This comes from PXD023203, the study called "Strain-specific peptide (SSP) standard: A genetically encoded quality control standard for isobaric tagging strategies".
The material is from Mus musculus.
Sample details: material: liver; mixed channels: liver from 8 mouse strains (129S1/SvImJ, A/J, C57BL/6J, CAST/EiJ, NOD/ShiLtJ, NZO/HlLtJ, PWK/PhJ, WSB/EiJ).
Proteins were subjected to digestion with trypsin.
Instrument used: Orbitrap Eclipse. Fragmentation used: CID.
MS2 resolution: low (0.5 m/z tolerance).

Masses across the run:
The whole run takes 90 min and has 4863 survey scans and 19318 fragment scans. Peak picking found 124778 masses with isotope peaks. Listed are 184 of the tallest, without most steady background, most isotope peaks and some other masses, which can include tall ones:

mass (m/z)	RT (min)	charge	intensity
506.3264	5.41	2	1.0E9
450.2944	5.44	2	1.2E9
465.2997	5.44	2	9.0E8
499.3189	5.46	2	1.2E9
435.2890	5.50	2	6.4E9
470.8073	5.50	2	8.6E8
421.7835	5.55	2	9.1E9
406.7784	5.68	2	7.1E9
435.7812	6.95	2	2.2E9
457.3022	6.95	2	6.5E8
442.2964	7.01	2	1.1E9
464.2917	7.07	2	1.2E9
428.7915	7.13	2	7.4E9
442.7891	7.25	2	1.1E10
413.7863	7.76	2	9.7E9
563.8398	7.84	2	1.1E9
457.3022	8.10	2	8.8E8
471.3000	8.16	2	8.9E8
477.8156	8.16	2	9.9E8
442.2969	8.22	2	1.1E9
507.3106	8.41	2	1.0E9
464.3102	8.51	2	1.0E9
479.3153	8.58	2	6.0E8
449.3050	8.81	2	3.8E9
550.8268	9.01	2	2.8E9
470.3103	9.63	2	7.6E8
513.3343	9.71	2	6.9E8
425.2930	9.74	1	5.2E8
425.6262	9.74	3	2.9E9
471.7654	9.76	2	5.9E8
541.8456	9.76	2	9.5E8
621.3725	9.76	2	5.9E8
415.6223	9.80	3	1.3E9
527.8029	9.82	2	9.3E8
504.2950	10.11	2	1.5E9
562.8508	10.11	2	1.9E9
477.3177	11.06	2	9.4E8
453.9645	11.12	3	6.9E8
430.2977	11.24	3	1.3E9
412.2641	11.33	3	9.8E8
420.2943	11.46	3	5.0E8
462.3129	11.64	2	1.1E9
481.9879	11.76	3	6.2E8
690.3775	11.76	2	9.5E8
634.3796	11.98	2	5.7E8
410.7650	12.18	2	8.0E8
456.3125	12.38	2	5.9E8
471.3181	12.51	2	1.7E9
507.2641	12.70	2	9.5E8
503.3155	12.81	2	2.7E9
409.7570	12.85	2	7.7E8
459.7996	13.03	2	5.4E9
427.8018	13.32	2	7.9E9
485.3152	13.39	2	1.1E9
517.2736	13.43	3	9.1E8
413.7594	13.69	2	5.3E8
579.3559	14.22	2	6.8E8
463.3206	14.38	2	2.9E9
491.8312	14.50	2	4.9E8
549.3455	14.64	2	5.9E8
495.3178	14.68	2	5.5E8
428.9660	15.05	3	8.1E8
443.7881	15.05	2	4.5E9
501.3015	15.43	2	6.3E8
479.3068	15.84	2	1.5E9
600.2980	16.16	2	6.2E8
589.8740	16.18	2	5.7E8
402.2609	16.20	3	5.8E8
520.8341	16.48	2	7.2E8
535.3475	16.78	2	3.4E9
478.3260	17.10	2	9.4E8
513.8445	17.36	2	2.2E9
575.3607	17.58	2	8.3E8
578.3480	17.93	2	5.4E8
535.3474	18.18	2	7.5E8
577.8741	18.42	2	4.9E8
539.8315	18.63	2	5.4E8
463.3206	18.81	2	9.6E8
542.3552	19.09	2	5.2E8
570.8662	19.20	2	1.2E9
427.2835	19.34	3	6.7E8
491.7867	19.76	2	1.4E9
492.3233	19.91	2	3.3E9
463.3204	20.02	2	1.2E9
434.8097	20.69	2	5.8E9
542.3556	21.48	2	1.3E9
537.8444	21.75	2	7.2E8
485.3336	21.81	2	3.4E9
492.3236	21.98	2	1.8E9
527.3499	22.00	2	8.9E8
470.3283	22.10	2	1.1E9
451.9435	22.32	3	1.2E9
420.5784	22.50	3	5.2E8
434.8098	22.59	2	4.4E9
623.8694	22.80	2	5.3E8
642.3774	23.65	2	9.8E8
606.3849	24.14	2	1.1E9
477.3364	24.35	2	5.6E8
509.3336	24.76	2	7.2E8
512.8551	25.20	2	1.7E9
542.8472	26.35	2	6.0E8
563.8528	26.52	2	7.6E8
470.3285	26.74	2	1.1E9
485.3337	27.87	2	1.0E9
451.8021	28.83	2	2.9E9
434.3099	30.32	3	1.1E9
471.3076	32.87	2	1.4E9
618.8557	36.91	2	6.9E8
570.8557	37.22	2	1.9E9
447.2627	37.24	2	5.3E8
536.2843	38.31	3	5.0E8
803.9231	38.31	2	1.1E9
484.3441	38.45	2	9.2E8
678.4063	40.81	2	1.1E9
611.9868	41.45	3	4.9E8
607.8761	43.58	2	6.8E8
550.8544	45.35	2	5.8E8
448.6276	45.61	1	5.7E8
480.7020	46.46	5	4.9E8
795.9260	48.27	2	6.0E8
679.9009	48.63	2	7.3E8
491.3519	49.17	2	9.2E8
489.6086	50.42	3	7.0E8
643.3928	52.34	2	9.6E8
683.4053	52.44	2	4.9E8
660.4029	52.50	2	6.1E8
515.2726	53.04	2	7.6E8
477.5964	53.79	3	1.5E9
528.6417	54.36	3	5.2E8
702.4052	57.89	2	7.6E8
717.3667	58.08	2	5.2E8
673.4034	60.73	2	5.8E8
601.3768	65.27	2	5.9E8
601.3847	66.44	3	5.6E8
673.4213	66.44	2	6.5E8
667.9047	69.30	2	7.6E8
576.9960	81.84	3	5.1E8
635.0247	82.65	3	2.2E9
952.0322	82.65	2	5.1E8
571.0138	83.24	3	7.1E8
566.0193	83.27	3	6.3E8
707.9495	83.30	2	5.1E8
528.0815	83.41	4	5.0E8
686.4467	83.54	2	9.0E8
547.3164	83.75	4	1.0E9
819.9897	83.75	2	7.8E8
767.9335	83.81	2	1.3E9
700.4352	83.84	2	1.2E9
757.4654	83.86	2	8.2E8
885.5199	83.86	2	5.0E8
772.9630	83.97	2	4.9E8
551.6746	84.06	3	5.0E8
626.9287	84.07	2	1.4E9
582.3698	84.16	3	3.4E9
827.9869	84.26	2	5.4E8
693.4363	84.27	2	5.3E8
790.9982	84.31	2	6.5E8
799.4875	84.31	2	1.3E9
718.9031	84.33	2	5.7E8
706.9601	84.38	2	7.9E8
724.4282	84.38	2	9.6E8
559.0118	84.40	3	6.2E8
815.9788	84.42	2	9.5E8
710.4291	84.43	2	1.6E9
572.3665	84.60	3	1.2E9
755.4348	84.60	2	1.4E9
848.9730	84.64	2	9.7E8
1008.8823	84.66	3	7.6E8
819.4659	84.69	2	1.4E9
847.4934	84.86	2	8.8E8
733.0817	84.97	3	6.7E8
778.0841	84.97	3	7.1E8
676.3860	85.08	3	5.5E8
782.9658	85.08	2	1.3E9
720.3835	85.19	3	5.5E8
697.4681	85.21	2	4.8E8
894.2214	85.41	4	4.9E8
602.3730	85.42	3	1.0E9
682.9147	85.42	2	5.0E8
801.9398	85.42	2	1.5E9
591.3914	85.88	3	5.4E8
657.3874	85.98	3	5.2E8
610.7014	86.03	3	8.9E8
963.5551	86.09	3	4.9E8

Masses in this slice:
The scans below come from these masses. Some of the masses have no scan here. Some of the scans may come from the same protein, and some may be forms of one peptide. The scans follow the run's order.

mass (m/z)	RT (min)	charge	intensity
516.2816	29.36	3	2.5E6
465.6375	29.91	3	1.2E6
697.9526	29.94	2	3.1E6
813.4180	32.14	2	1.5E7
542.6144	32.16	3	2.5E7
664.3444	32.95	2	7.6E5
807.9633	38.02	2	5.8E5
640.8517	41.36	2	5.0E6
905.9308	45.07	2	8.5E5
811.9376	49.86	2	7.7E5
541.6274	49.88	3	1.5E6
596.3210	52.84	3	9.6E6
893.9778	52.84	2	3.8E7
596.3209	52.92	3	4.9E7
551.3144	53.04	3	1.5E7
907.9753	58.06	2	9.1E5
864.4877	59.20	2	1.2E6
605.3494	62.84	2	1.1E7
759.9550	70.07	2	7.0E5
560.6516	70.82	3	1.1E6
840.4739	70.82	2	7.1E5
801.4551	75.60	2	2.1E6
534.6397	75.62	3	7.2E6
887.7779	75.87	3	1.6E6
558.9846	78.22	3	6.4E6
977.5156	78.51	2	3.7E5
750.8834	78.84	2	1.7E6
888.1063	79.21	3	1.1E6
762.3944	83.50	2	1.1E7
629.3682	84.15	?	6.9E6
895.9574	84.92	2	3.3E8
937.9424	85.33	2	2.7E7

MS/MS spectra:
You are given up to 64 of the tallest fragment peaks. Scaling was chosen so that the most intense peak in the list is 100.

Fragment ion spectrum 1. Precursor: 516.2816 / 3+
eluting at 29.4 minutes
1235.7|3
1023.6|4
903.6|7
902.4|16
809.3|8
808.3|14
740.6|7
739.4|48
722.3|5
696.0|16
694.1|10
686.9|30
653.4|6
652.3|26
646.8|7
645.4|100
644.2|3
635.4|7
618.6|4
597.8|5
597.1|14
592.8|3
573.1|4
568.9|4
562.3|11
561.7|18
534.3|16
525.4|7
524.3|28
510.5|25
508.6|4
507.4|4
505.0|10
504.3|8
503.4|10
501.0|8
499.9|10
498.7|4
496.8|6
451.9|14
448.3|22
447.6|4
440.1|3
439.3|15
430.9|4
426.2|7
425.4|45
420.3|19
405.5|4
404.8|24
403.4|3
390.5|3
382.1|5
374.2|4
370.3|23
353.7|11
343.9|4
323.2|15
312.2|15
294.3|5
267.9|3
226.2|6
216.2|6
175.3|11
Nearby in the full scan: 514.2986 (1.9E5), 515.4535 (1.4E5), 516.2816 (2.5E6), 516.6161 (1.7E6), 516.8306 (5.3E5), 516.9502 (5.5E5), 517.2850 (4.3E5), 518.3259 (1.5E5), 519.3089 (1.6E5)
Candidate: (+304.21)-S(+27.99)PQYSQVIHR, probability 90%
Protein: Selenium-binding protein 2 (Selenbp2, Q63836) (or a close relative)
Peak annotations:
y1 +R: 175.3
y2 +H: 312.2
y3 +I: 425.4
y4 +V: 524.3
y5 +Q: 652.3
y6 +S: 739.4
y6 2+: 370.3
y7 +Y: 902.4
y7 2+: 451.9
b1 +(+304.21)-S(+27.99): 420.3
b3 +PQ: 645.4
b3 2+: 323.2
b4 +Y: 808.3
b4 2+: 404.8
b5 2+ +S: 448.3
b6 +Q: 1023.6
b7 2+ +V: 561.7
b8 +I: 1235.7
b8 2+: 618.6
b9 2+ +H: 686.9
y2-H2O: 294.3
y5-NH3: 635.4
b5-H2O 2+: 439.3
b6-H2O 2+: 503.4
prec-H2O 3+: 510.5
y3 isotope: 426.2
y4 isotope: 525.4
y5 isotope: 653.4
b4 isotope: 809.3
y7 isotope: 903.6

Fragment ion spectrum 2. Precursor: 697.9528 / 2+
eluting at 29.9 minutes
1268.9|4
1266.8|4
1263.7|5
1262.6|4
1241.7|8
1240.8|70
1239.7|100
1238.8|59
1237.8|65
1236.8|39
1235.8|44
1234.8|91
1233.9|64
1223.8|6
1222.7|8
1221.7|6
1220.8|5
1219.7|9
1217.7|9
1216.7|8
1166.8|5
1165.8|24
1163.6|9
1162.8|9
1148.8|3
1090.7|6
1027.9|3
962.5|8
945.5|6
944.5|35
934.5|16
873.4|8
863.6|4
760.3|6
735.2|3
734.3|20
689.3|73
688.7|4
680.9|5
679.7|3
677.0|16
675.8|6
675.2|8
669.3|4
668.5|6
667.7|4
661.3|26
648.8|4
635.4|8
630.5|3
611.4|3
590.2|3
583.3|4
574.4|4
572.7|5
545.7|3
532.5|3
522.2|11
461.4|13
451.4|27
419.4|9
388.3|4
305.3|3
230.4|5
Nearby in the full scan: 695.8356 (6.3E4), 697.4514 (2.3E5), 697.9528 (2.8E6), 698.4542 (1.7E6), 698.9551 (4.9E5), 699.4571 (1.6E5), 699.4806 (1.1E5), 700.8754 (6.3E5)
Candidate: (+304.21)-RAEVLAK(+304.21), probability 98%
Protein: Delta-1-pyrroline-5-carboxylate dehydrogenase, mitochondrial (Aldh4a1, Q8CHT0) (or a close relative)
Peak annotations:
y1 +K(+304.21): 451.4
y2 +A: 522.2
y3 +L: 635.4
y4 +V: 734.3
y5 +E: 863.6
y6 +A: 934.5
b1 +(+304.21)-R: 461.4
b2 +A: 532.5
b3 +E: 661.3
b4 +V: 760.3
b5 +L: 873.4
b6 +A: 944.5
prec-H2O 2+: 689.3
y4 isotope: 735.2
b6 isotope: 945.5

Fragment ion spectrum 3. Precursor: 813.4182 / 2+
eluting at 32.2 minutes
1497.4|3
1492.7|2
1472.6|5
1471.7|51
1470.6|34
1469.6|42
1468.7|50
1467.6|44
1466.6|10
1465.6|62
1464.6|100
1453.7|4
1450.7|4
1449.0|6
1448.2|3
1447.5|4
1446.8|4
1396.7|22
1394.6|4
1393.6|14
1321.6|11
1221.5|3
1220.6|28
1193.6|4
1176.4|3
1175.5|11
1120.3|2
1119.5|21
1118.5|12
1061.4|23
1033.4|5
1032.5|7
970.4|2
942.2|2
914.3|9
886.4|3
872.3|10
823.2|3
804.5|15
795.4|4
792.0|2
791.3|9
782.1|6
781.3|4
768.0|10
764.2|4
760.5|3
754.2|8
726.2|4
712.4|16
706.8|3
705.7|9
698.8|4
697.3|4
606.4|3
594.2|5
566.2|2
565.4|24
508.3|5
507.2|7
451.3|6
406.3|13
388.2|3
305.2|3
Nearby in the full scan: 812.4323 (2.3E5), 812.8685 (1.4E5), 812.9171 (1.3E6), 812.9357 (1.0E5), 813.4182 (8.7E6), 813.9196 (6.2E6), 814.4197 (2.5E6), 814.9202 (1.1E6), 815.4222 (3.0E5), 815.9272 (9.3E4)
Candidate: (+304.21)-TTSC(+57.02)C(+57.02)FGGK(+304.21), probability 99%
Protein: Regucalcin (Rgn, Q64374)
Peak annotations:
y1 +K(+304.21): 451.3
y3 +GG: 565.4
y4 +F: 712.4
y5 +C(+57.02): 872.3
y6 +C(+57.02): 1032.5
y7 +S: 1119.5
y8 +T: 1220.6
b1 +(+304.21)-T: 406.3
b2 +T: 507.2
b3 +S: 594.2
b4 +C(+57.02): 754.2
b5 +C(+57.02): 914.3
b6 +F: 1061.4
b7 +G: 1118.5
b8 +G: 1175.5
a5: 886.4
prec-H2O 2+: 804.5
y3 isotope: 566.2
y6 isotope: 1033.4
b8 isotope: 1176.4
y8 isotope: 1221.5

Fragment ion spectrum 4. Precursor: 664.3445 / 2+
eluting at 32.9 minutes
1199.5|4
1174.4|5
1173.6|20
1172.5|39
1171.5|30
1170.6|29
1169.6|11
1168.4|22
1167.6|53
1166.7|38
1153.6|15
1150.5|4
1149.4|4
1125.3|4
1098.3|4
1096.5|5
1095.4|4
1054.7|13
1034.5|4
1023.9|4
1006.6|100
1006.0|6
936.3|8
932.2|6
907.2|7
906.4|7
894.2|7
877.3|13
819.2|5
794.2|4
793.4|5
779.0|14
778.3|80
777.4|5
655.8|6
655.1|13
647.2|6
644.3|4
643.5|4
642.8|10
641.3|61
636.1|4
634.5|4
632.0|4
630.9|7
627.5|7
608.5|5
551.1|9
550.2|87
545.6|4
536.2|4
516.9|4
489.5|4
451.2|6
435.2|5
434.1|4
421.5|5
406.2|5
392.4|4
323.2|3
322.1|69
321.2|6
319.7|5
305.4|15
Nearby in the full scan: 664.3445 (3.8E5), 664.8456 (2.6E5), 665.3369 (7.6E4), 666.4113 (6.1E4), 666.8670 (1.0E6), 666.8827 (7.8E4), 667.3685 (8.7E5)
Candidate: (+304.21)-T(+27.99)TQDVEFR, probability 45%; (+304.21)-TT(+27.99)QDVEFR, probability 45%
The doubt is over which residue is modified.
Protein: Cytochrome P450 2C70 (Cyp2c70, Q91W64)
Peak annotations, taking the likeliest candidate:
y2 +FR: 322.1
y3 +E: 451.2
y4 +V: 550.2
y6 +QD: 793.4
b4: 778.3
b6 +VE: 1006.6
b7 +F: 1153.6
y5-H2O: 647.2
a1: 406.2
b5 or y7-NH3: 877.3
prec-H2O 2+: 655.1
y4 isotope: 551.1

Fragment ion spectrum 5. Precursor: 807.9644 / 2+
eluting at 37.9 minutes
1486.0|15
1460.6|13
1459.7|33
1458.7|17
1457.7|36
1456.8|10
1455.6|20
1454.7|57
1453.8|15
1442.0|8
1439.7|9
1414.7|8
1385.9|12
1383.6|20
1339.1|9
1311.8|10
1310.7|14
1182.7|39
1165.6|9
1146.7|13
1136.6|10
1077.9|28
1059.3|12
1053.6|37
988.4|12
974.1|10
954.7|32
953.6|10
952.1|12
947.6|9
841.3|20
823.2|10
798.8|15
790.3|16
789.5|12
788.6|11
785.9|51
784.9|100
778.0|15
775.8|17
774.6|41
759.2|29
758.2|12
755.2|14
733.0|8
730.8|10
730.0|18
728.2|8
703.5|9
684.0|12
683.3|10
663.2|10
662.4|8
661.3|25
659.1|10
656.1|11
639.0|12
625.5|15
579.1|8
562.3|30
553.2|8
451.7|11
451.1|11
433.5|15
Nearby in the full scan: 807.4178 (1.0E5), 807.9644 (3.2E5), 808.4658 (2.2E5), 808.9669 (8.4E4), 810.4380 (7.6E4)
Candidate: (+304.21)-QEVIS(+27.99)TSSK(+304.21), probability 45%; (+304.21)-QEVIST(+27.99)SSK(+304.21), probability 35%
The doubt is over which residue is modified.
Protein: Small ribosomal subunit protein RACK1 (Rack1, P68040)
Peak annotations, taking the likeliest candidate:
y3 +SSK(+304.21): 625.5
y5 +S(+27.99)T: 841.3
y6 +I: 954.7
y7 +V: 1053.6
y8 +E: 1182.7
b2 +(+304.21)-QE: 562.3
b3 +V: 661.3
b4 +I: 774.6
y8-NH3: 1165.6
b8-H2O: 1146.7
b1 or y1-H2O: 433.5
b3 isotope: 662.4
b4 isotope: 775.8

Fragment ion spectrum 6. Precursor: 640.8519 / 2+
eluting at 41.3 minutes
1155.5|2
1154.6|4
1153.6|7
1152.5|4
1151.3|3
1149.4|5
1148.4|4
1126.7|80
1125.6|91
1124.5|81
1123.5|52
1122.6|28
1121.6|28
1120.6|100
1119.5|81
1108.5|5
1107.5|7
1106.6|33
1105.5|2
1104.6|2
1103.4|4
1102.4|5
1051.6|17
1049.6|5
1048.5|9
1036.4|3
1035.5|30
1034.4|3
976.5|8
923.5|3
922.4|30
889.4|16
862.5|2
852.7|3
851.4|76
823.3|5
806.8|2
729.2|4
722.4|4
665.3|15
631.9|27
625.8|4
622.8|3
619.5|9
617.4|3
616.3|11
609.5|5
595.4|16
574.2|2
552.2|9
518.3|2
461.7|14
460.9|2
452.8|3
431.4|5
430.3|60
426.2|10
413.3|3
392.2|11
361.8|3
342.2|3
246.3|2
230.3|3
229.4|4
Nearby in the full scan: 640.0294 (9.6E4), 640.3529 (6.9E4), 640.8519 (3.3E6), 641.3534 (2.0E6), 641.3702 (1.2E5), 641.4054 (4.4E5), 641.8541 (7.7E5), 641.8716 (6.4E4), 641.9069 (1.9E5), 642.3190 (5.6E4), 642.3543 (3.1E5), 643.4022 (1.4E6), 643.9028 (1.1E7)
Candidate: (+304.21)-SC(+57.02)LGEALAR, probability 98%
Protein: Cytochrome P450 2D11 (Cyp2d11, P24457) (or a close relative)
Peak annotations:
y4: 430.3
y6 +GE: 616.3
y8 +C(+57.02)L: 889.4
b1 +(+304.21)-S: 392.2
b2 +C(+57.02): 552.2
b3 +L: 665.3
b4 +G: 722.4
b5 +E: 851.4
b6 +A: 922.4
b7 +L: 1035.5
b8 +A: 1106.6
y3-NH3: 342.2
y4-NH3: 413.3
a5: 823.3
prec-H2O 2+: 631.9
y4 isotope: 431.4
y6 isotope: 617.4
b6 isotope: 923.5
b7 isotope: 1036.4
b8 isotope: 1107.5

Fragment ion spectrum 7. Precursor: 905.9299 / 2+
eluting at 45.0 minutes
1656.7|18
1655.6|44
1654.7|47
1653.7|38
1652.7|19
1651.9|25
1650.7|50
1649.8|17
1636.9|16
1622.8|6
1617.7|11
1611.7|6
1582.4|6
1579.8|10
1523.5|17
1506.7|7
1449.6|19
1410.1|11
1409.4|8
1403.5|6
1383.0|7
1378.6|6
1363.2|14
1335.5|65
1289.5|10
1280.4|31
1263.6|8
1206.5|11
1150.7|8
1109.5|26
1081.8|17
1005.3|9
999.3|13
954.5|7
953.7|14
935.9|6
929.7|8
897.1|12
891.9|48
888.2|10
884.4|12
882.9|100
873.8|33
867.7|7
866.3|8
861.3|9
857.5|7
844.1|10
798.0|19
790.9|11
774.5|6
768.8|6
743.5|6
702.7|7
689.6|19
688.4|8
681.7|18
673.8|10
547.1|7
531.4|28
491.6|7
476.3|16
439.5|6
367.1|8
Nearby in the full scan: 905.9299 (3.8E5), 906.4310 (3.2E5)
Candidate: none found

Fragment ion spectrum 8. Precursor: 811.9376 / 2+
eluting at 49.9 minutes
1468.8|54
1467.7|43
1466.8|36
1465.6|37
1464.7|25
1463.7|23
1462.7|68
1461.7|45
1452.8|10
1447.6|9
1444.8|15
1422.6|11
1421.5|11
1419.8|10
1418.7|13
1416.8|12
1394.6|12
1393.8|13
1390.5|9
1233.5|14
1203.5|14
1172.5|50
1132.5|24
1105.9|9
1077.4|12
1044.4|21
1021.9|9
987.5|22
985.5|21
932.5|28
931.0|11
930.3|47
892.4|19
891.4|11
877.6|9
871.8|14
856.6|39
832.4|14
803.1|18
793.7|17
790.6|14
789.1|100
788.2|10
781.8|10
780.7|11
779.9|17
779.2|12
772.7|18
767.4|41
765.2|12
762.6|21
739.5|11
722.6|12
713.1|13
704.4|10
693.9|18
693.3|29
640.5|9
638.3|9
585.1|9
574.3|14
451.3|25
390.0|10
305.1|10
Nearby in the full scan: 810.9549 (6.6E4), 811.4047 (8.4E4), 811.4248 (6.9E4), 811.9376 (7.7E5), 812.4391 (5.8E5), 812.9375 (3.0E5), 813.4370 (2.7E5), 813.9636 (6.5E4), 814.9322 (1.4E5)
Candidate: (+304.21)-S(+27.99)AFEYGGQK(+304.21), probability 90%
Protein: Delta-1-pyrroline-5-carboxylate dehydrogenase, mitochondrial (Aldh4a1, Q8CHT0)
Peak annotations:
y1 +K(+304.21): 451.3
y4 +GGQ: 693.3
y5 +Y: 856.6
y6 +E: 985.5
y7 +F: 1132.5
y8 +A: 1203.5
b3 +(+304.21)-S(+27.99)AF: 638.3
b4 +E: 767.4
b5 +Y: 930.3
b6 +G: 987.5
b7 +G: 1044.4
b8 +Q: 1172.5
prec-H2O 2+: 803.1

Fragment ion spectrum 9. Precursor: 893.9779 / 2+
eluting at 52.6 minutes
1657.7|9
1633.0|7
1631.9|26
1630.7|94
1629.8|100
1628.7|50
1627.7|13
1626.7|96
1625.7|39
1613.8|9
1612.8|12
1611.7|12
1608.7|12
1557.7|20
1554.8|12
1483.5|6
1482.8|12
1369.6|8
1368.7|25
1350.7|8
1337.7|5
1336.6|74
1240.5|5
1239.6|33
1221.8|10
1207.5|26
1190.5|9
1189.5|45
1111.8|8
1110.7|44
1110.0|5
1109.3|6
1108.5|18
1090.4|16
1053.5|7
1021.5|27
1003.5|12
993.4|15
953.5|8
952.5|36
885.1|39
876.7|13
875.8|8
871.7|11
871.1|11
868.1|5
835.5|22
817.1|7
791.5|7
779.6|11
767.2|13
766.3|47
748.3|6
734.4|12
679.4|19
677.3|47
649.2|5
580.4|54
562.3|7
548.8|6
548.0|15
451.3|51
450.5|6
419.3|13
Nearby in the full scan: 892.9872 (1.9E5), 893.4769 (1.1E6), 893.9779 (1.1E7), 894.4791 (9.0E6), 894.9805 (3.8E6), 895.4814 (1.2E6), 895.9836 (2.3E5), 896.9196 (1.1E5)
Candidate: (+304.21)-NEEGTWSVEK(+304.21), probability 99%
Protein: Selenium-binding protein 2 (Selenbp2, Q63836)
Peak annotations:
y1 +K(+304.21): 451.3
y2 +E: 580.4
y3 +V: 679.4
y4 +S: 766.3
y5 +W: 952.5
y6 +T: 1053.5
y7 +G: 1110.7
y8 +E: 1239.6
y9 +E: 1368.7
b1 +(+304.21)-N: 419.3
b3 +EE: 677.3
b4 +G: 734.4
b5 +T: 835.5
b6 +W: 1021.5
b7 +S: 1108.5
b8 +V: 1207.5
b9 +E: 1336.6
y2-H2O: 562.3
y9-H2O: 1350.7
b6-H2O: 1003.5
b7-H2O: 1090.4
b8-H2O: 1189.5
a3: 649.2
prec-H2O 2+: 885.1
y4 isotope: 767.2
y5 isotope: 953.5
y7 isotope: 1111.8
y8 isotope: 1240.5
b9 isotope: 1337.7
y9 isotope: 1369.6

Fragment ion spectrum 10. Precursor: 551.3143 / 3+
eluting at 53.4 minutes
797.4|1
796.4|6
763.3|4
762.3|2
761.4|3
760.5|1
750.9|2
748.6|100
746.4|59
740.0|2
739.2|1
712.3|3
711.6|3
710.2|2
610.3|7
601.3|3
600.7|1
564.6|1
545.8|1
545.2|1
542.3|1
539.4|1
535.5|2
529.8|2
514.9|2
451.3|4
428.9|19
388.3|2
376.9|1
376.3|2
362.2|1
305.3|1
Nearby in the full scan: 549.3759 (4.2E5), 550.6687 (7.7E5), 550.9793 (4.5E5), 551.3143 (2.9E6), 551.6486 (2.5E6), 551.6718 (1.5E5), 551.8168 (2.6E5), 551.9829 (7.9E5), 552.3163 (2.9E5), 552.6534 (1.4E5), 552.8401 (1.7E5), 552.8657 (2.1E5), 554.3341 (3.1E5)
Candidate: no peptide assigned

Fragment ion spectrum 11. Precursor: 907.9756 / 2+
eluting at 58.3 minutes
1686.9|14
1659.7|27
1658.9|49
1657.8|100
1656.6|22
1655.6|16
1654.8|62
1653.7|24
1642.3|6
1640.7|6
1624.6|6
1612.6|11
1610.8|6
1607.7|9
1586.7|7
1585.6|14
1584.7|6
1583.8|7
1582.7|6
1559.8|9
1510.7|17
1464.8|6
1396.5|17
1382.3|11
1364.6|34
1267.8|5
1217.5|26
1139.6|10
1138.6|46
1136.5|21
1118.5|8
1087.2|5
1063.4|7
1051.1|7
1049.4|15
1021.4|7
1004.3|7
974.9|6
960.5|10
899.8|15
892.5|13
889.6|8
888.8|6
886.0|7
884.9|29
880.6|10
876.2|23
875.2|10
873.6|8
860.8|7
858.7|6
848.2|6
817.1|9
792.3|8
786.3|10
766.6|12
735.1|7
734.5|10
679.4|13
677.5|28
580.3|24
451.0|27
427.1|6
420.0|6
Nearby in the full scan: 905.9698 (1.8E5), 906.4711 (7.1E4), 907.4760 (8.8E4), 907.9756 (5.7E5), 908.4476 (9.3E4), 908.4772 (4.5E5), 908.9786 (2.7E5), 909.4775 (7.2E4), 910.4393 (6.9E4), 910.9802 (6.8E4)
Compared with scan 9, this peptide measures about 28.00 Da heavier. Shared peaks include that scan's b3, b4, y2, y3 and y4. Shifted by that mass: that scan's b6 to 1049.4, b7 to 1136.5, b9 to 1364.6, y7 to 1138.6, y9 to 1396.5.
Candidate: (+304.21)-NEEGT(+27.99)WSVEK(+304.21), probability 60%; (+304.21)-NEEGTWS(+27.99)VEK(+304.21), probability 25%
The doubt is over which residue is modified.
Protein: Selenium-binding protein 2 (Selenbp2, Q63836)
Peak annotations, taking the likeliest candidate:
y2 +EK(+304.21): 580.3
y3 +V: 679.4
y4 +S: 766.6
y7 +GT(+27.99)W: 1138.6
y9 +EE: 1396.5
b3 +(+304.21)-NEE: 677.5
b4 +G: 734.5
b6 +T(+27.99)W: 1049.4
b7 +S: 1136.5
b9 +VE: 1364.6
y6-H2O: 1063.4
b7-H2O: 1118.5
b8-H2O: 1217.5
a6: 1021.4
y7 isotope: 1139.6

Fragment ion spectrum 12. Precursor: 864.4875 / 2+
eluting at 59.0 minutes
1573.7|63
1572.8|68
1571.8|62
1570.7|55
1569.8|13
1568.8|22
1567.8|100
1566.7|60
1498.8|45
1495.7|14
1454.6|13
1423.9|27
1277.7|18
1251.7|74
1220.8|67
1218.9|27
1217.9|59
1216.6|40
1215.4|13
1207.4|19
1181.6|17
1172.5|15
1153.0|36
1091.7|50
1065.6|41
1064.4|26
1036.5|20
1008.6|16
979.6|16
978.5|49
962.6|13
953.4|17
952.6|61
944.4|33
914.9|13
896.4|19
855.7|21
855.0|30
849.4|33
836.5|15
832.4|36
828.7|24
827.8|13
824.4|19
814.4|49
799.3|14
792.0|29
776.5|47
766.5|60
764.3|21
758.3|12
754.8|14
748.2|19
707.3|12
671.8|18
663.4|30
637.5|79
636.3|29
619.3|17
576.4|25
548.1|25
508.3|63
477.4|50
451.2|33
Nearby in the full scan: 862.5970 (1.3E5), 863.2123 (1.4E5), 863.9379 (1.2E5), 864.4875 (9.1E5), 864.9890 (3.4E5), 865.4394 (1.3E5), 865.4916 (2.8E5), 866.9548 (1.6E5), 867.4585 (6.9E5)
Candidate: (+304.21)-GDVSISVEEGK(+304.21), probability 99%
Protein: Bifunctional glutamate/proline--tRNA ligase (Eprs1, Q8CGC7)
Peak annotations:
y3 +EGK(+304.21): 637.5
y4 +E: 766.5
y6 +SV: 952.6
y7 +I: 1065.6
y9 +VS: 1251.7
b2 +(+304.21)-GD: 477.4
b3 +V: 576.4
b4 +S: 663.4
b5 +I: 776.5
b7 +SV: 962.6
b8 +E: 1091.7
b9 +E: 1220.8
b10 +G: 1277.7
prec-H2O 2+: 855.7
y6 isotope: 953.4

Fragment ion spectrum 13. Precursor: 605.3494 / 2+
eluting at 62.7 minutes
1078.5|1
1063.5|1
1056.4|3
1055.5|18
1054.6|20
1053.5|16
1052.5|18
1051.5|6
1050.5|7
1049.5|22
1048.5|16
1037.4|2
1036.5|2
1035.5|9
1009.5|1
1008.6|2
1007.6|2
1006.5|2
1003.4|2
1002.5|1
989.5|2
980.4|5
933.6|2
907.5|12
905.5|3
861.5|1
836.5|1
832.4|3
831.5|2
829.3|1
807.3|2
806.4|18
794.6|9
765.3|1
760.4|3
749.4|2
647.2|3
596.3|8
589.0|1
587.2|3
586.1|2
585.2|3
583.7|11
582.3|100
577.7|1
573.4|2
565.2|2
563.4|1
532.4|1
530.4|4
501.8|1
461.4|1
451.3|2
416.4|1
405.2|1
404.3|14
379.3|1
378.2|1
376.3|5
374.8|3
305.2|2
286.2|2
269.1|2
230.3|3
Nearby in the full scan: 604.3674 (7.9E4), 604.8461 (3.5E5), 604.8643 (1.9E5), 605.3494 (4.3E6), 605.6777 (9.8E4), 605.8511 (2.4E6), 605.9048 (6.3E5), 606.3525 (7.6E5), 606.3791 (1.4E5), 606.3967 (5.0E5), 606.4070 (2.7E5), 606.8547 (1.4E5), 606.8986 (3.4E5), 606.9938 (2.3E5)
Candidate: (+304.21)-VGAS(+27.99)FLQR, probability 90%
Protein: Aspartate aminotransferase, mitochondrial (Got2, P05202)
Peak annotations:
y7: 806.4
b1 +(+304.21)-V: 404.3
b4 +GAS(+27.99): 647.2
b5 +F: 794.6
b6 +L: 907.5
b7 +Q: 1035.5
a1: 376.3
prec-H2O 2+: 596.3
b1 isotope: 405.2
y7 isotope: 807.3
b7 isotope: 1036.5

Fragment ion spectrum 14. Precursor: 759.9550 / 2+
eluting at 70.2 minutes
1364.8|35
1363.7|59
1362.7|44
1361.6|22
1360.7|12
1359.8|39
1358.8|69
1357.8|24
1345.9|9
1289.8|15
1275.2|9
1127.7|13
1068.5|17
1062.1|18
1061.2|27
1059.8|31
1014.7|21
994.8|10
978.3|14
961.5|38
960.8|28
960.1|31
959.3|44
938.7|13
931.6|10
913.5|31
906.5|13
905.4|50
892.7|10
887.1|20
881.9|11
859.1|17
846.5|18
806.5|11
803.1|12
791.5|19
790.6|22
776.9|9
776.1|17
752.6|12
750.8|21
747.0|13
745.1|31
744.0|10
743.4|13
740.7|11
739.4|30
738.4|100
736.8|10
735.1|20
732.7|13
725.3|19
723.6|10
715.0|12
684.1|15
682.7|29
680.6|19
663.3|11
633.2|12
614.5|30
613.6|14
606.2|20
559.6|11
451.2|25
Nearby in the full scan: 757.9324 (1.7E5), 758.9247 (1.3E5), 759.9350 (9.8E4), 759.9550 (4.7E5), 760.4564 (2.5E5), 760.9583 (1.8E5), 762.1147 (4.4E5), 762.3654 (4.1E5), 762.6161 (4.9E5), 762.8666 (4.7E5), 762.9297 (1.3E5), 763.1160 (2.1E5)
Candidate: (+304.21)-SLTGIEYK(+304.21), probability 99%
Protein: Bifunctional glutamate/proline--tRNA ligase (Eprs1, Q8CGC7)
Peak annotations:
y1 +K(+304.21): 451.2
y2 +Y: 614.5
y3 +E: 743.4
y5 +GI: 913.5
y6 +T: 1014.7
y7 +L: 1127.7
b3 +(+304.21)-SLT: 606.2
b4 +G: 663.3
b6 +IE: 905.4
b7 +Y: 1068.5
y3-H2O: 725.3
prec-H2O 2+: 750.8
b6 isotope: 906.5

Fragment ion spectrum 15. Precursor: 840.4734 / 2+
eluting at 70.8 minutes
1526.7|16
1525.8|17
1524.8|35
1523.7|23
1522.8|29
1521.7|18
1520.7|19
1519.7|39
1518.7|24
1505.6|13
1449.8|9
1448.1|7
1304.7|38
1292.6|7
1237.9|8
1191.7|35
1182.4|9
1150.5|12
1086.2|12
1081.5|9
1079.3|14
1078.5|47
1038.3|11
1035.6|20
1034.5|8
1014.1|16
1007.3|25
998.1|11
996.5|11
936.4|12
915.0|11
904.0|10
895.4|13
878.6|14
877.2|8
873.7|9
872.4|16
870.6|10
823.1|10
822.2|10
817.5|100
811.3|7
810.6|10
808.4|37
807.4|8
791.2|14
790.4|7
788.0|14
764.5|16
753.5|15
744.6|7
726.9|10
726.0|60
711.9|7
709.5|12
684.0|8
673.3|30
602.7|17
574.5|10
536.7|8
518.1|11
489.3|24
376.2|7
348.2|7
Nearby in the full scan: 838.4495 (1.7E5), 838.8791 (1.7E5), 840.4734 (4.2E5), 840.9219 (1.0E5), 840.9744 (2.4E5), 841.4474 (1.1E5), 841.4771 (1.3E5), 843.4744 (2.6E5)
Candidate: (+304.21)-ALIAAQYS(+27.99)GAQVR, probability 90%
Protein: Elongation factor 1-gamma (Eef1g, Q9D8N0)
Peak annotations:
y7: 808.4
y8 +Q: 936.4
y9 +A: 1007.3
y10 +A: 1078.5
y11 +I: 1191.7
y12 +L: 1304.7
b1 +(+304.21)-A: 376.2
b2 +L: 489.3
b4 +IA: 673.3
b5 +A: 744.6
b6 +Q: 872.4
b7 +Y: 1035.6
b8 +S(+27.99): 1150.5
b12: 1505.6
y7-H2O: 790.4
y7-NH3: 791.2
a1: 348.2
a3: 574.5
y10 isotope: 1079.3

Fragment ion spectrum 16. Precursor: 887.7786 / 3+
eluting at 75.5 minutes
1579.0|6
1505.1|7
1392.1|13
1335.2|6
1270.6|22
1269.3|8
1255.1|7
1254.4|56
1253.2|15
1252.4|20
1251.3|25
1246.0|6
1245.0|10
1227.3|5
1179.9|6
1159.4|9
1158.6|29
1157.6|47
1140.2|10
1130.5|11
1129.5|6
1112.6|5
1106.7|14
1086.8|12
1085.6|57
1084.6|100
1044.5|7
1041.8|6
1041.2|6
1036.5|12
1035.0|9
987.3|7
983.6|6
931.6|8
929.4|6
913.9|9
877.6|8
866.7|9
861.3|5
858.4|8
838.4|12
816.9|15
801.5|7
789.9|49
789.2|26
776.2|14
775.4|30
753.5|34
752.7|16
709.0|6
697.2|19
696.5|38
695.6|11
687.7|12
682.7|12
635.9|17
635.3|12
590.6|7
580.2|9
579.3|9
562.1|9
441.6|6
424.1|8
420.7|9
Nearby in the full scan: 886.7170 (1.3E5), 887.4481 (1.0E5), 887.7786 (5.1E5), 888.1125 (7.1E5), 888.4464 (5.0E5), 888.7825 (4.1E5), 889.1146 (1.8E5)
Candidate: (+304.21)-NGNPNGEGLPHWPEYDEK(+304.21), probability 99%
Protein: Carboxylic ester hydrolase (Ces1b, D3Z5G7)
Peak annotations:
y2 +EK(+304.21): 580.2
y3 +D: 695.6
y6 +PEY: 1084.6
y7 +W: 1270.6
y7 2+: 635.9
y15 2+: 1036.5
b3 +(+304.21)-NGN: 590.6
b5 +PN: 801.5
b8 +GEG: 1044.5
b9 +L: 1157.6
b9 2+: 579.3
b10 +P: 1254.4
b11 2+ +H: 696.5
b12 2+ +W: 789.9
b16 2+: 1041.8
y11 2+ or b13 2+: 838.4
y4 or b6: 858.4
y6 isotope: 1085.6
b9 isotope: 1158.6

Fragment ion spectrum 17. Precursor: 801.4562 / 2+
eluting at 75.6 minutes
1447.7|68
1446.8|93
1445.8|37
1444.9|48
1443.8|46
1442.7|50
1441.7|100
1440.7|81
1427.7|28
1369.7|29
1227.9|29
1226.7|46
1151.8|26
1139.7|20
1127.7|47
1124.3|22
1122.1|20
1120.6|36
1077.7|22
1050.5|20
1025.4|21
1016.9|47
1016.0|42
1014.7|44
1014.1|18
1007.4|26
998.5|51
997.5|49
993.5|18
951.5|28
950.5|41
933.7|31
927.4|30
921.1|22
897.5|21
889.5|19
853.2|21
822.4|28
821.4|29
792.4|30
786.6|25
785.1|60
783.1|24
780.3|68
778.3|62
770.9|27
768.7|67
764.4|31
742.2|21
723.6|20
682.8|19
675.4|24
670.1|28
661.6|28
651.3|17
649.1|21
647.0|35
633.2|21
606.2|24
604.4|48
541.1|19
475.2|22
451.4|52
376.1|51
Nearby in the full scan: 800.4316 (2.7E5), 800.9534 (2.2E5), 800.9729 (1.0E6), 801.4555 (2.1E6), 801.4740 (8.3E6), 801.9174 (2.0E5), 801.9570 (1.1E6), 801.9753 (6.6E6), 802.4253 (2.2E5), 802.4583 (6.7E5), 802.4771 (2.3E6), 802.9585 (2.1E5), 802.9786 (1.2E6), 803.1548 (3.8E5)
Candidate: (+304.21)-AVEAFET(+27.99)AK(+304.21), probability 90%
Protein: Sorbitol dehydrogenase (Sord, Q64442)
Peak annotations:
y1 +K(+304.21): 451.4
y3 +T(+27.99)A: 651.3
y4 +E: 780.3
y5 +F: 927.4
y6 +A: 998.5
y7 +E: 1127.7
y8 +V: 1226.7
b1 +(+304.21)-A: 376.1
b2 +V: 475.2
b3 +E: 604.4
b4 +A: 675.4
b8: 1151.8
prec-H2O 2+: 792.4
y8 isotope: 1227.9

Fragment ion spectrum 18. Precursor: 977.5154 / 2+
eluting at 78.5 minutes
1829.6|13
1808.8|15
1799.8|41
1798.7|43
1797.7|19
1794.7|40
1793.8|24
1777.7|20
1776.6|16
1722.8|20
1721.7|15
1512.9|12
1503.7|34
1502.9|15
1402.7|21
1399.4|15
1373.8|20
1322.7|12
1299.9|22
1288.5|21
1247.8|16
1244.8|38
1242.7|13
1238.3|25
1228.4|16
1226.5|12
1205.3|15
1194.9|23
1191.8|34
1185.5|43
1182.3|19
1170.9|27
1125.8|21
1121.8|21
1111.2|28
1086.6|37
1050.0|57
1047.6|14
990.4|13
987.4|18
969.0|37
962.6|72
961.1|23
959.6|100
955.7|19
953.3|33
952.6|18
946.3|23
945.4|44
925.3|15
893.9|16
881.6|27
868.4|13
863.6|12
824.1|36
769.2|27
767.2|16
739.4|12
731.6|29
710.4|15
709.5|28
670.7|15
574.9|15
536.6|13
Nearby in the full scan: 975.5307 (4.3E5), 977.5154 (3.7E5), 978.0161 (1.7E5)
Candidate: (+304.21)-FEEGGYVVCNTK(+304.21), probability 99%
Protein: Galectin-9 (Lgals9, O08573)
Peak annotations:
y4: 769.2
y5 +V: 868.4
y9: 1244.8
y10 +E: 1373.8
y11 +E: 1502.9
b4: 767.2
b5 +G: 824.1
b6 +Y: 987.4
b7 +V: 1086.6
b8 +V: 1185.5
b9 +C: 1288.5
b10 +N: 1402.7
b11 +T: 1503.7
y9-H2O: 1226.5
a4: 739.4

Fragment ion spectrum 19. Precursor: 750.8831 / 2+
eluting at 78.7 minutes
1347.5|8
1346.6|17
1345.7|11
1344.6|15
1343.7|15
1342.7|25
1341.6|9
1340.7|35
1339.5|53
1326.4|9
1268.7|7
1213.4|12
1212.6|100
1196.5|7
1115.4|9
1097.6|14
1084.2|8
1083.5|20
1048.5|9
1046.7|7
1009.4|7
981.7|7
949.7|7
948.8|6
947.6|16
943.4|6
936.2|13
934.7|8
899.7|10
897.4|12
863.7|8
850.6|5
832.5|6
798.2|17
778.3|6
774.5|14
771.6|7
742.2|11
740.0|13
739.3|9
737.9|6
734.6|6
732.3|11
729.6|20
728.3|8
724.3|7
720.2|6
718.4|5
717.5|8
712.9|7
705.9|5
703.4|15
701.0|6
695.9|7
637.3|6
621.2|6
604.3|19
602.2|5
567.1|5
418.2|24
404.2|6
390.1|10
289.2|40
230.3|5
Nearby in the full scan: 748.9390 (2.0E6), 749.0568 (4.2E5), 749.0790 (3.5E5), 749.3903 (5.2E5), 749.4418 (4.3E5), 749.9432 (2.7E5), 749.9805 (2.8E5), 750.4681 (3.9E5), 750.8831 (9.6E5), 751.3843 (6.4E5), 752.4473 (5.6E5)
Candidate: (+304.21)-LWVAC(+57.02)YN(+0.98)GGR, probability 99%
Protein: Regucalcin (Rgn, Q64374)
Peak annotations:
y3 +GGR: 289.2
y4 +N(+0.98): 404.2
y5 +Y: 567.1
y7 +AC(+57.02): 798.2
y8 +V: 897.4
y9 +W: 1083.5
b1 +(+304.21)-L: 418.2
b2 +W: 604.3
b3 +V: 703.4
b4 +A: 774.5
b6 +C(+57.02)Y: 1097.6
b7 +N(+0.98): 1212.6
prec-H2O 2+: 742.2
b7 isotope: 1213.4

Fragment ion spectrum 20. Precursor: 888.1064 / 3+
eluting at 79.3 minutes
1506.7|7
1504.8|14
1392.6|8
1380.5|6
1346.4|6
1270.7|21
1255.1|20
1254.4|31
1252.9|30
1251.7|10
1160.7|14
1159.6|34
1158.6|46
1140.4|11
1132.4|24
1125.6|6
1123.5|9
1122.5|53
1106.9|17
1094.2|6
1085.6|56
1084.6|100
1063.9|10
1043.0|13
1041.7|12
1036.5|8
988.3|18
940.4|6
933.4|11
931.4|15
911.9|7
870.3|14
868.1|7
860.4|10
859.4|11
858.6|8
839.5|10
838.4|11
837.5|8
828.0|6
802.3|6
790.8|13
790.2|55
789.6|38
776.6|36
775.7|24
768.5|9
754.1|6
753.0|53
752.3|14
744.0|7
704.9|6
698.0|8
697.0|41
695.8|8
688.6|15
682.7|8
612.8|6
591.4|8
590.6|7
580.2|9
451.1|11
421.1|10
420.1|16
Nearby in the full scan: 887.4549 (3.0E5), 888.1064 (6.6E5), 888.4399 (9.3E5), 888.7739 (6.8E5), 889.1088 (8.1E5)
Against scan 16, the neutral mass is about 0.98 Da heavier. Shared peaks include that scan's b12 2+, y6, y7 and y15 2+.
Candidate: (+304.21)-N(+0.98)GNPNGEGLPHWPEYDEK(+304.21), probability 50%; (+304.21)-NGN(+0.98)PNGEGLPHWPEYDEK(+304.21), probability 30%; (+304.21)-NGNPN(+0.98)GEGLPHWPEYDEK(+304.21), probability 15%
The doubt is over which residue is modified.
Protein: Carboxylic ester hydrolase (Ces1b, D3Z5G7)
Peak annotations, taking the likeliest candidate:
y4: 858.6
y6 +PE: 1084.6
y7 +W: 1270.7
y9 +PH: 1504.8
y9 2+: 753.0
y13 2+: 931.4
y15 2+ +PN: 1036.5
y17 2+ +GN: 1122.5
b3 +(+304.21)-N(+0.98)GN: 591.4
b5 +PN: 802.3
b6 +G: 859.4
b9 +EGL: 1158.6
b11 +PH: 1392.6
b11 2+: 697.0
b12 2+ +W: 790.2
b17 2+: 1106.9
y9-H2O 2+: 744.0
b13 2+ or y11 2+: 838.4
y6 isotope: 1085.6
b9 isotope: 1159.6

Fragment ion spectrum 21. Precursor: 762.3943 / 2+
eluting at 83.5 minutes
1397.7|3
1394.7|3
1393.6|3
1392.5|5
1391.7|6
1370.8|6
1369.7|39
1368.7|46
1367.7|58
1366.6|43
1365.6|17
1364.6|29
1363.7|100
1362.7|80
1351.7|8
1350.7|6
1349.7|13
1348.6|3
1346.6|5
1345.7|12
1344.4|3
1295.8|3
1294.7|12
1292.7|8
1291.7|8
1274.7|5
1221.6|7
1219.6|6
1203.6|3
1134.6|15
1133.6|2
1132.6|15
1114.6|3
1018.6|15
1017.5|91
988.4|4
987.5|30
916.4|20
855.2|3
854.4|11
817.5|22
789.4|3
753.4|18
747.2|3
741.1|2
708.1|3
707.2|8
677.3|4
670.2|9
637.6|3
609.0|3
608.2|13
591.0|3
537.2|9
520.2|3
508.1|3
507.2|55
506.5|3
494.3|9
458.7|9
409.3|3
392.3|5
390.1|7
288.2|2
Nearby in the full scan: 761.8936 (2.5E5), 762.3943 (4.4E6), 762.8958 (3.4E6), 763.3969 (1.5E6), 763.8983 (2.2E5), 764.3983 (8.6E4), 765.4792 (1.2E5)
Candidate: (+304.21)-SDYFVAFSAGR, probability 99%
Protein: Cytochrome P450 2C70 (Cyp2c70, Q91W64)
Peak annotations:
y4: 390.1
y5 +F: 537.2
y6 +A: 608.2
y7 +V: 707.2
y8 +F: 854.4
y9 +Y: 1017.5
y10 +D: 1132.6
b1 +(+304.21)-S: 392.3
b2 +D: 507.2
b3 +Y: 670.2
b4 +F: 817.5
b5 +V: 916.4
b6 +A: 987.5
b7 +F: 1134.6
b8 +S: 1221.6
b9 +A: 1292.7
b10 +G: 1349.7
y5-NH3: 520.2
b8-H2O: 1203.6
b9-H2O: 1274.7
a4: 789.4
prec-H2O 2+: 753.4
b2 isotope: 508.1
y6 isotope: 609.0
y7 isotope: 708.1
y8 isotope: 855.2
b6 isotope: 988.4
y9 isotope: 1018.6
y10 isotope: 1133.6
b10 isotope: 1350.7

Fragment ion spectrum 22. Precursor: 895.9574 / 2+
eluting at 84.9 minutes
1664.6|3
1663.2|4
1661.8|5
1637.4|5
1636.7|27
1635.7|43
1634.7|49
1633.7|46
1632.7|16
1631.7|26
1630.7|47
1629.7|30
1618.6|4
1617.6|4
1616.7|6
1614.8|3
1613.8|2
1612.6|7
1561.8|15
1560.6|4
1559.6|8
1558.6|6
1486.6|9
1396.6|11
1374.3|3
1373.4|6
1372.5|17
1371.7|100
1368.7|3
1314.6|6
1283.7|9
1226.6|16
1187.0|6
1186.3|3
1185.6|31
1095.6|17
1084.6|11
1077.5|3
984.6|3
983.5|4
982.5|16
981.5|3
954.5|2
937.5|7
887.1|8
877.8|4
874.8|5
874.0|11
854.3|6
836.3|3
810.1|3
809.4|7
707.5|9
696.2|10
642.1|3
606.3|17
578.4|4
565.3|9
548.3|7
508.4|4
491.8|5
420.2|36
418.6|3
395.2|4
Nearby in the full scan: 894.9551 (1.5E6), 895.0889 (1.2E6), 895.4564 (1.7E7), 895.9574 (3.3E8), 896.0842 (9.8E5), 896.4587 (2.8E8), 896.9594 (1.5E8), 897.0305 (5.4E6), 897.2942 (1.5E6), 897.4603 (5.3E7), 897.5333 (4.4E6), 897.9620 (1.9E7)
Candidate: (+304.21)-DGETFQLMGLYGR, probability 99%
Protein: Major urinary protein 11 (Mup11, P04938) (or a close relative)
Peak annotations:
y3 +YGR: 395.2
y4 +L: 508.4
y5 +G: 565.3
y6 +M: 696.2
y7 +L: 809.4
y8 +Q: 937.5
y9 +F: 1084.6
y10 +T: 1185.6
y11 +E: 1314.6
y12 +G: 1371.7
b1 +(+304.21)-D: 420.2
b3 +GE: 606.3
b4 +T: 707.5
b5 +F: 854.3
b6 +Q: 982.5
b7 +L: 1095.6
b8 +M: 1226.6
b9 +G: 1283.7
b10 +L: 1396.6
b12 +YG: 1616.7
y5-NH3: 548.3
b7-H2O: 1077.5
a3: 578.4
a6: 954.5
a10: 1368.7
prec-H2O 2+: 887.1
b6 isotope: 983.5
b12 isotope: 1617.6

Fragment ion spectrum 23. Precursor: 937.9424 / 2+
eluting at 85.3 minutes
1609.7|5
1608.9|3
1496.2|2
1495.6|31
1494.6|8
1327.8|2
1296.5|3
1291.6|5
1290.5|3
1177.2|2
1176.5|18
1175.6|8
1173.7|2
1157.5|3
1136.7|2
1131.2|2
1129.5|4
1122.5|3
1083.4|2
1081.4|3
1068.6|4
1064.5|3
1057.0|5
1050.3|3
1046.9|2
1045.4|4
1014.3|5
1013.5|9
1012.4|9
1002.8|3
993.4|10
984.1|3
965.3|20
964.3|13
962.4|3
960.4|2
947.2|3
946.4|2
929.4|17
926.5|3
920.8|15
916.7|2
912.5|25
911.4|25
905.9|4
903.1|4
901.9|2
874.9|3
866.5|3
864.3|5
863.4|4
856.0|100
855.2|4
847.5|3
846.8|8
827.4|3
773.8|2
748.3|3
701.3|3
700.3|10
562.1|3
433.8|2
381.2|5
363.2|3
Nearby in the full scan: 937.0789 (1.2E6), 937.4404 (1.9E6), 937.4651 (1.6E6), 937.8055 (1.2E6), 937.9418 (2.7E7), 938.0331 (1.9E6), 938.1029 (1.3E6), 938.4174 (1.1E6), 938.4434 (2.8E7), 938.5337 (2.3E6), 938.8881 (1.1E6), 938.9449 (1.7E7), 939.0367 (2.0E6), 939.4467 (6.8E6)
Candidate: (+304.21)-AGEYSVTYDGFNTF, probability 99%
Protein: Major urinary protein 11 (Mup11, P04938) (or a close relative)
Peak annotations:
y3 +NTF: 381.2
y6 +DGF: 700.3
y7 +Y: 863.4
y8 +T: 964.3
b6: 911.4
b7 +T: 1012.4
b8 +Y: 1175.6
b9 +D: 1290.5
b11 +GF: 1494.6
y3-H2O: 363.2
y8-H2O: 946.4
y9-H2O: 1045.4
y11-NH3: 1296.5
b8-H2O: 1157.5
y6 isotope: 701.3

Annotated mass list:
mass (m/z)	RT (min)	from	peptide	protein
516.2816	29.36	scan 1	(+304.21)-S(+27.99)PQYSQVIHR	Selenbp2 (or a close relative)
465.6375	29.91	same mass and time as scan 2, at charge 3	(+304.21)-RAEVLAK(+304.21)	Aldh4a1 (or a close relative)
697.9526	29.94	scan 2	(+304.21)-RAEVLAK(+304.21)	Aldh4a1 (or a close relative)
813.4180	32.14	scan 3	(+304.21)-TTSC(+57.02)C(+57.02)FGGK(+304.21)	Rgn
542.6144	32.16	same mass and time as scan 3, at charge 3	(+304.21)-TTSC(+57.02)C(+57.02)FGGK(+304.21)	Rgn
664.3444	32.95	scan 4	(+304.21)-T(+27.99)TQDVEFR (site uncertain)	Cyp2c70
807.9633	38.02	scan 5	(+304.21)-QEVIS(+27.99)TSSK(+304.21) (site uncertain)	Rack1
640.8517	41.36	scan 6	(+304.21)-SC(+57.02)LGEALAR	Cyp2d11 (or a close relative)
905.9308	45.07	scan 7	no label	-
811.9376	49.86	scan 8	(+304.21)-S(+27.99)AFEYGGQK(+304.21)	Aldh4a1
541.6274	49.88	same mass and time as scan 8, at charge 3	(+304.21)-S(+27.99)AFEYGGQK(+304.21)	Aldh4a1
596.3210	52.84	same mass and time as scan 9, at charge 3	(+304.21)-NEEGTWSVEK(+304.21)	Selenbp2
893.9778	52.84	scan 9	(+304.21)-NEEGTWSVEK(+304.21)	Selenbp2
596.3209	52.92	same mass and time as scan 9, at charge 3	(+304.21)-NEEGTWSVEK(+304.21)	Selenbp2
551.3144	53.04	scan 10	no label	-
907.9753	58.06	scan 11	(+304.21)-NEEGT(+27.99)WSVEK(+304.21) (site uncertain)	Selenbp2
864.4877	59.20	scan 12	(+304.21)-GDVSISVEEGK(+304.21)	Eprs1
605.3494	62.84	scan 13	(+304.21)-VGAS(+27.99)FLQR	Got2
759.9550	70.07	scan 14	(+304.21)-SLTGIEYK(+304.21)	Eprs1
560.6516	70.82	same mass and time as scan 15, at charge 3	(+304.21)-ALIAAQYS(+27.99)GAQVR	Eef1g
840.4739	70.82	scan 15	(+304.21)-ALIAAQYS(+27.99)GAQVR	Eef1g
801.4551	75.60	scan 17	(+304.21)-AVEAFET(+27.99)AK(+304.21)	Sord
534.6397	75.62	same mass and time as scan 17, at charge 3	(+304.21)-AVEAFET(+27.99)AK(+304.21)	Sord
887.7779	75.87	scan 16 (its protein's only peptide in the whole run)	(+304.21)-NGNPNGEGLPHWPEYDEK(+304.21)	Ces1b (rests on one peptide)
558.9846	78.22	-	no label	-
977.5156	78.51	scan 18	(+304.21)-FEEGGYVVCNTK(+304.21)	Lgals9
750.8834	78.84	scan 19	(+304.21)-LWVAC(+57.02)YN(+0.98)GGR	Rgn
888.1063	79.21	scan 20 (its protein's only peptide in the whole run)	(+304.21)-N(+0.98)GNPNGEGLPHWPEYDEK(+304.21) (site uncertain)	Ces1b (rests on one peptide)
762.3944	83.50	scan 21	(+304.21)-SDYFVAFSAGR	Cyp2c70
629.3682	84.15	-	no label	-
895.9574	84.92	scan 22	(+304.21)-DGETFQLMGLYGR	Mup11 (or a close relative)
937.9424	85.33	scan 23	(+304.21)-AGEYSVTYDGFNTF	Mup11 (or a close relative)

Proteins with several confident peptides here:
- Scans 1, 9 and 11: 2 peptides of Selenium-binding protein 2 (Selenbp2, Q63836). These scans cover residues 53-62 and 280-289 of its 472 residues. 1 of the peptides could also come from a close relative.
- Scans 2 and 8: 2 peptides of Delta-1-pyrroline-5-carboxylate dehydrogenase, mitochondrial (Aldh4a1, Q8CHT0). These scans cover residues 139-145 and 338-346 of its 562 residues. 1 of the peptides could also come from a close relative.
- Scans 3 and 19: 2 peptides of Regucalcin (Rgn, Q64374). These scans cover residues 214-223 and 245-253 of its 299 residues.
- Scans 4 and 21: 2 peptides of Cytochrome P450 2C70 (Cyp2c70, Q91W64). These scans cover residues 369-376 and 421-431 of its 489 residues.
- Scans 12 and 14: 2 peptides of Bifunctional glutamate/proline--tRNA ligase (Eprs1, Q8CGC7). These scans cover residues 26-36 and 944-951 of its 1512 residues.
- Scans 22 and 23: 2 peptides of Major urinary protein 11 (Mup11, P04938). These scans cover residues 96-109 and 129-141 of its 181 residues. Each could also come from a close relative.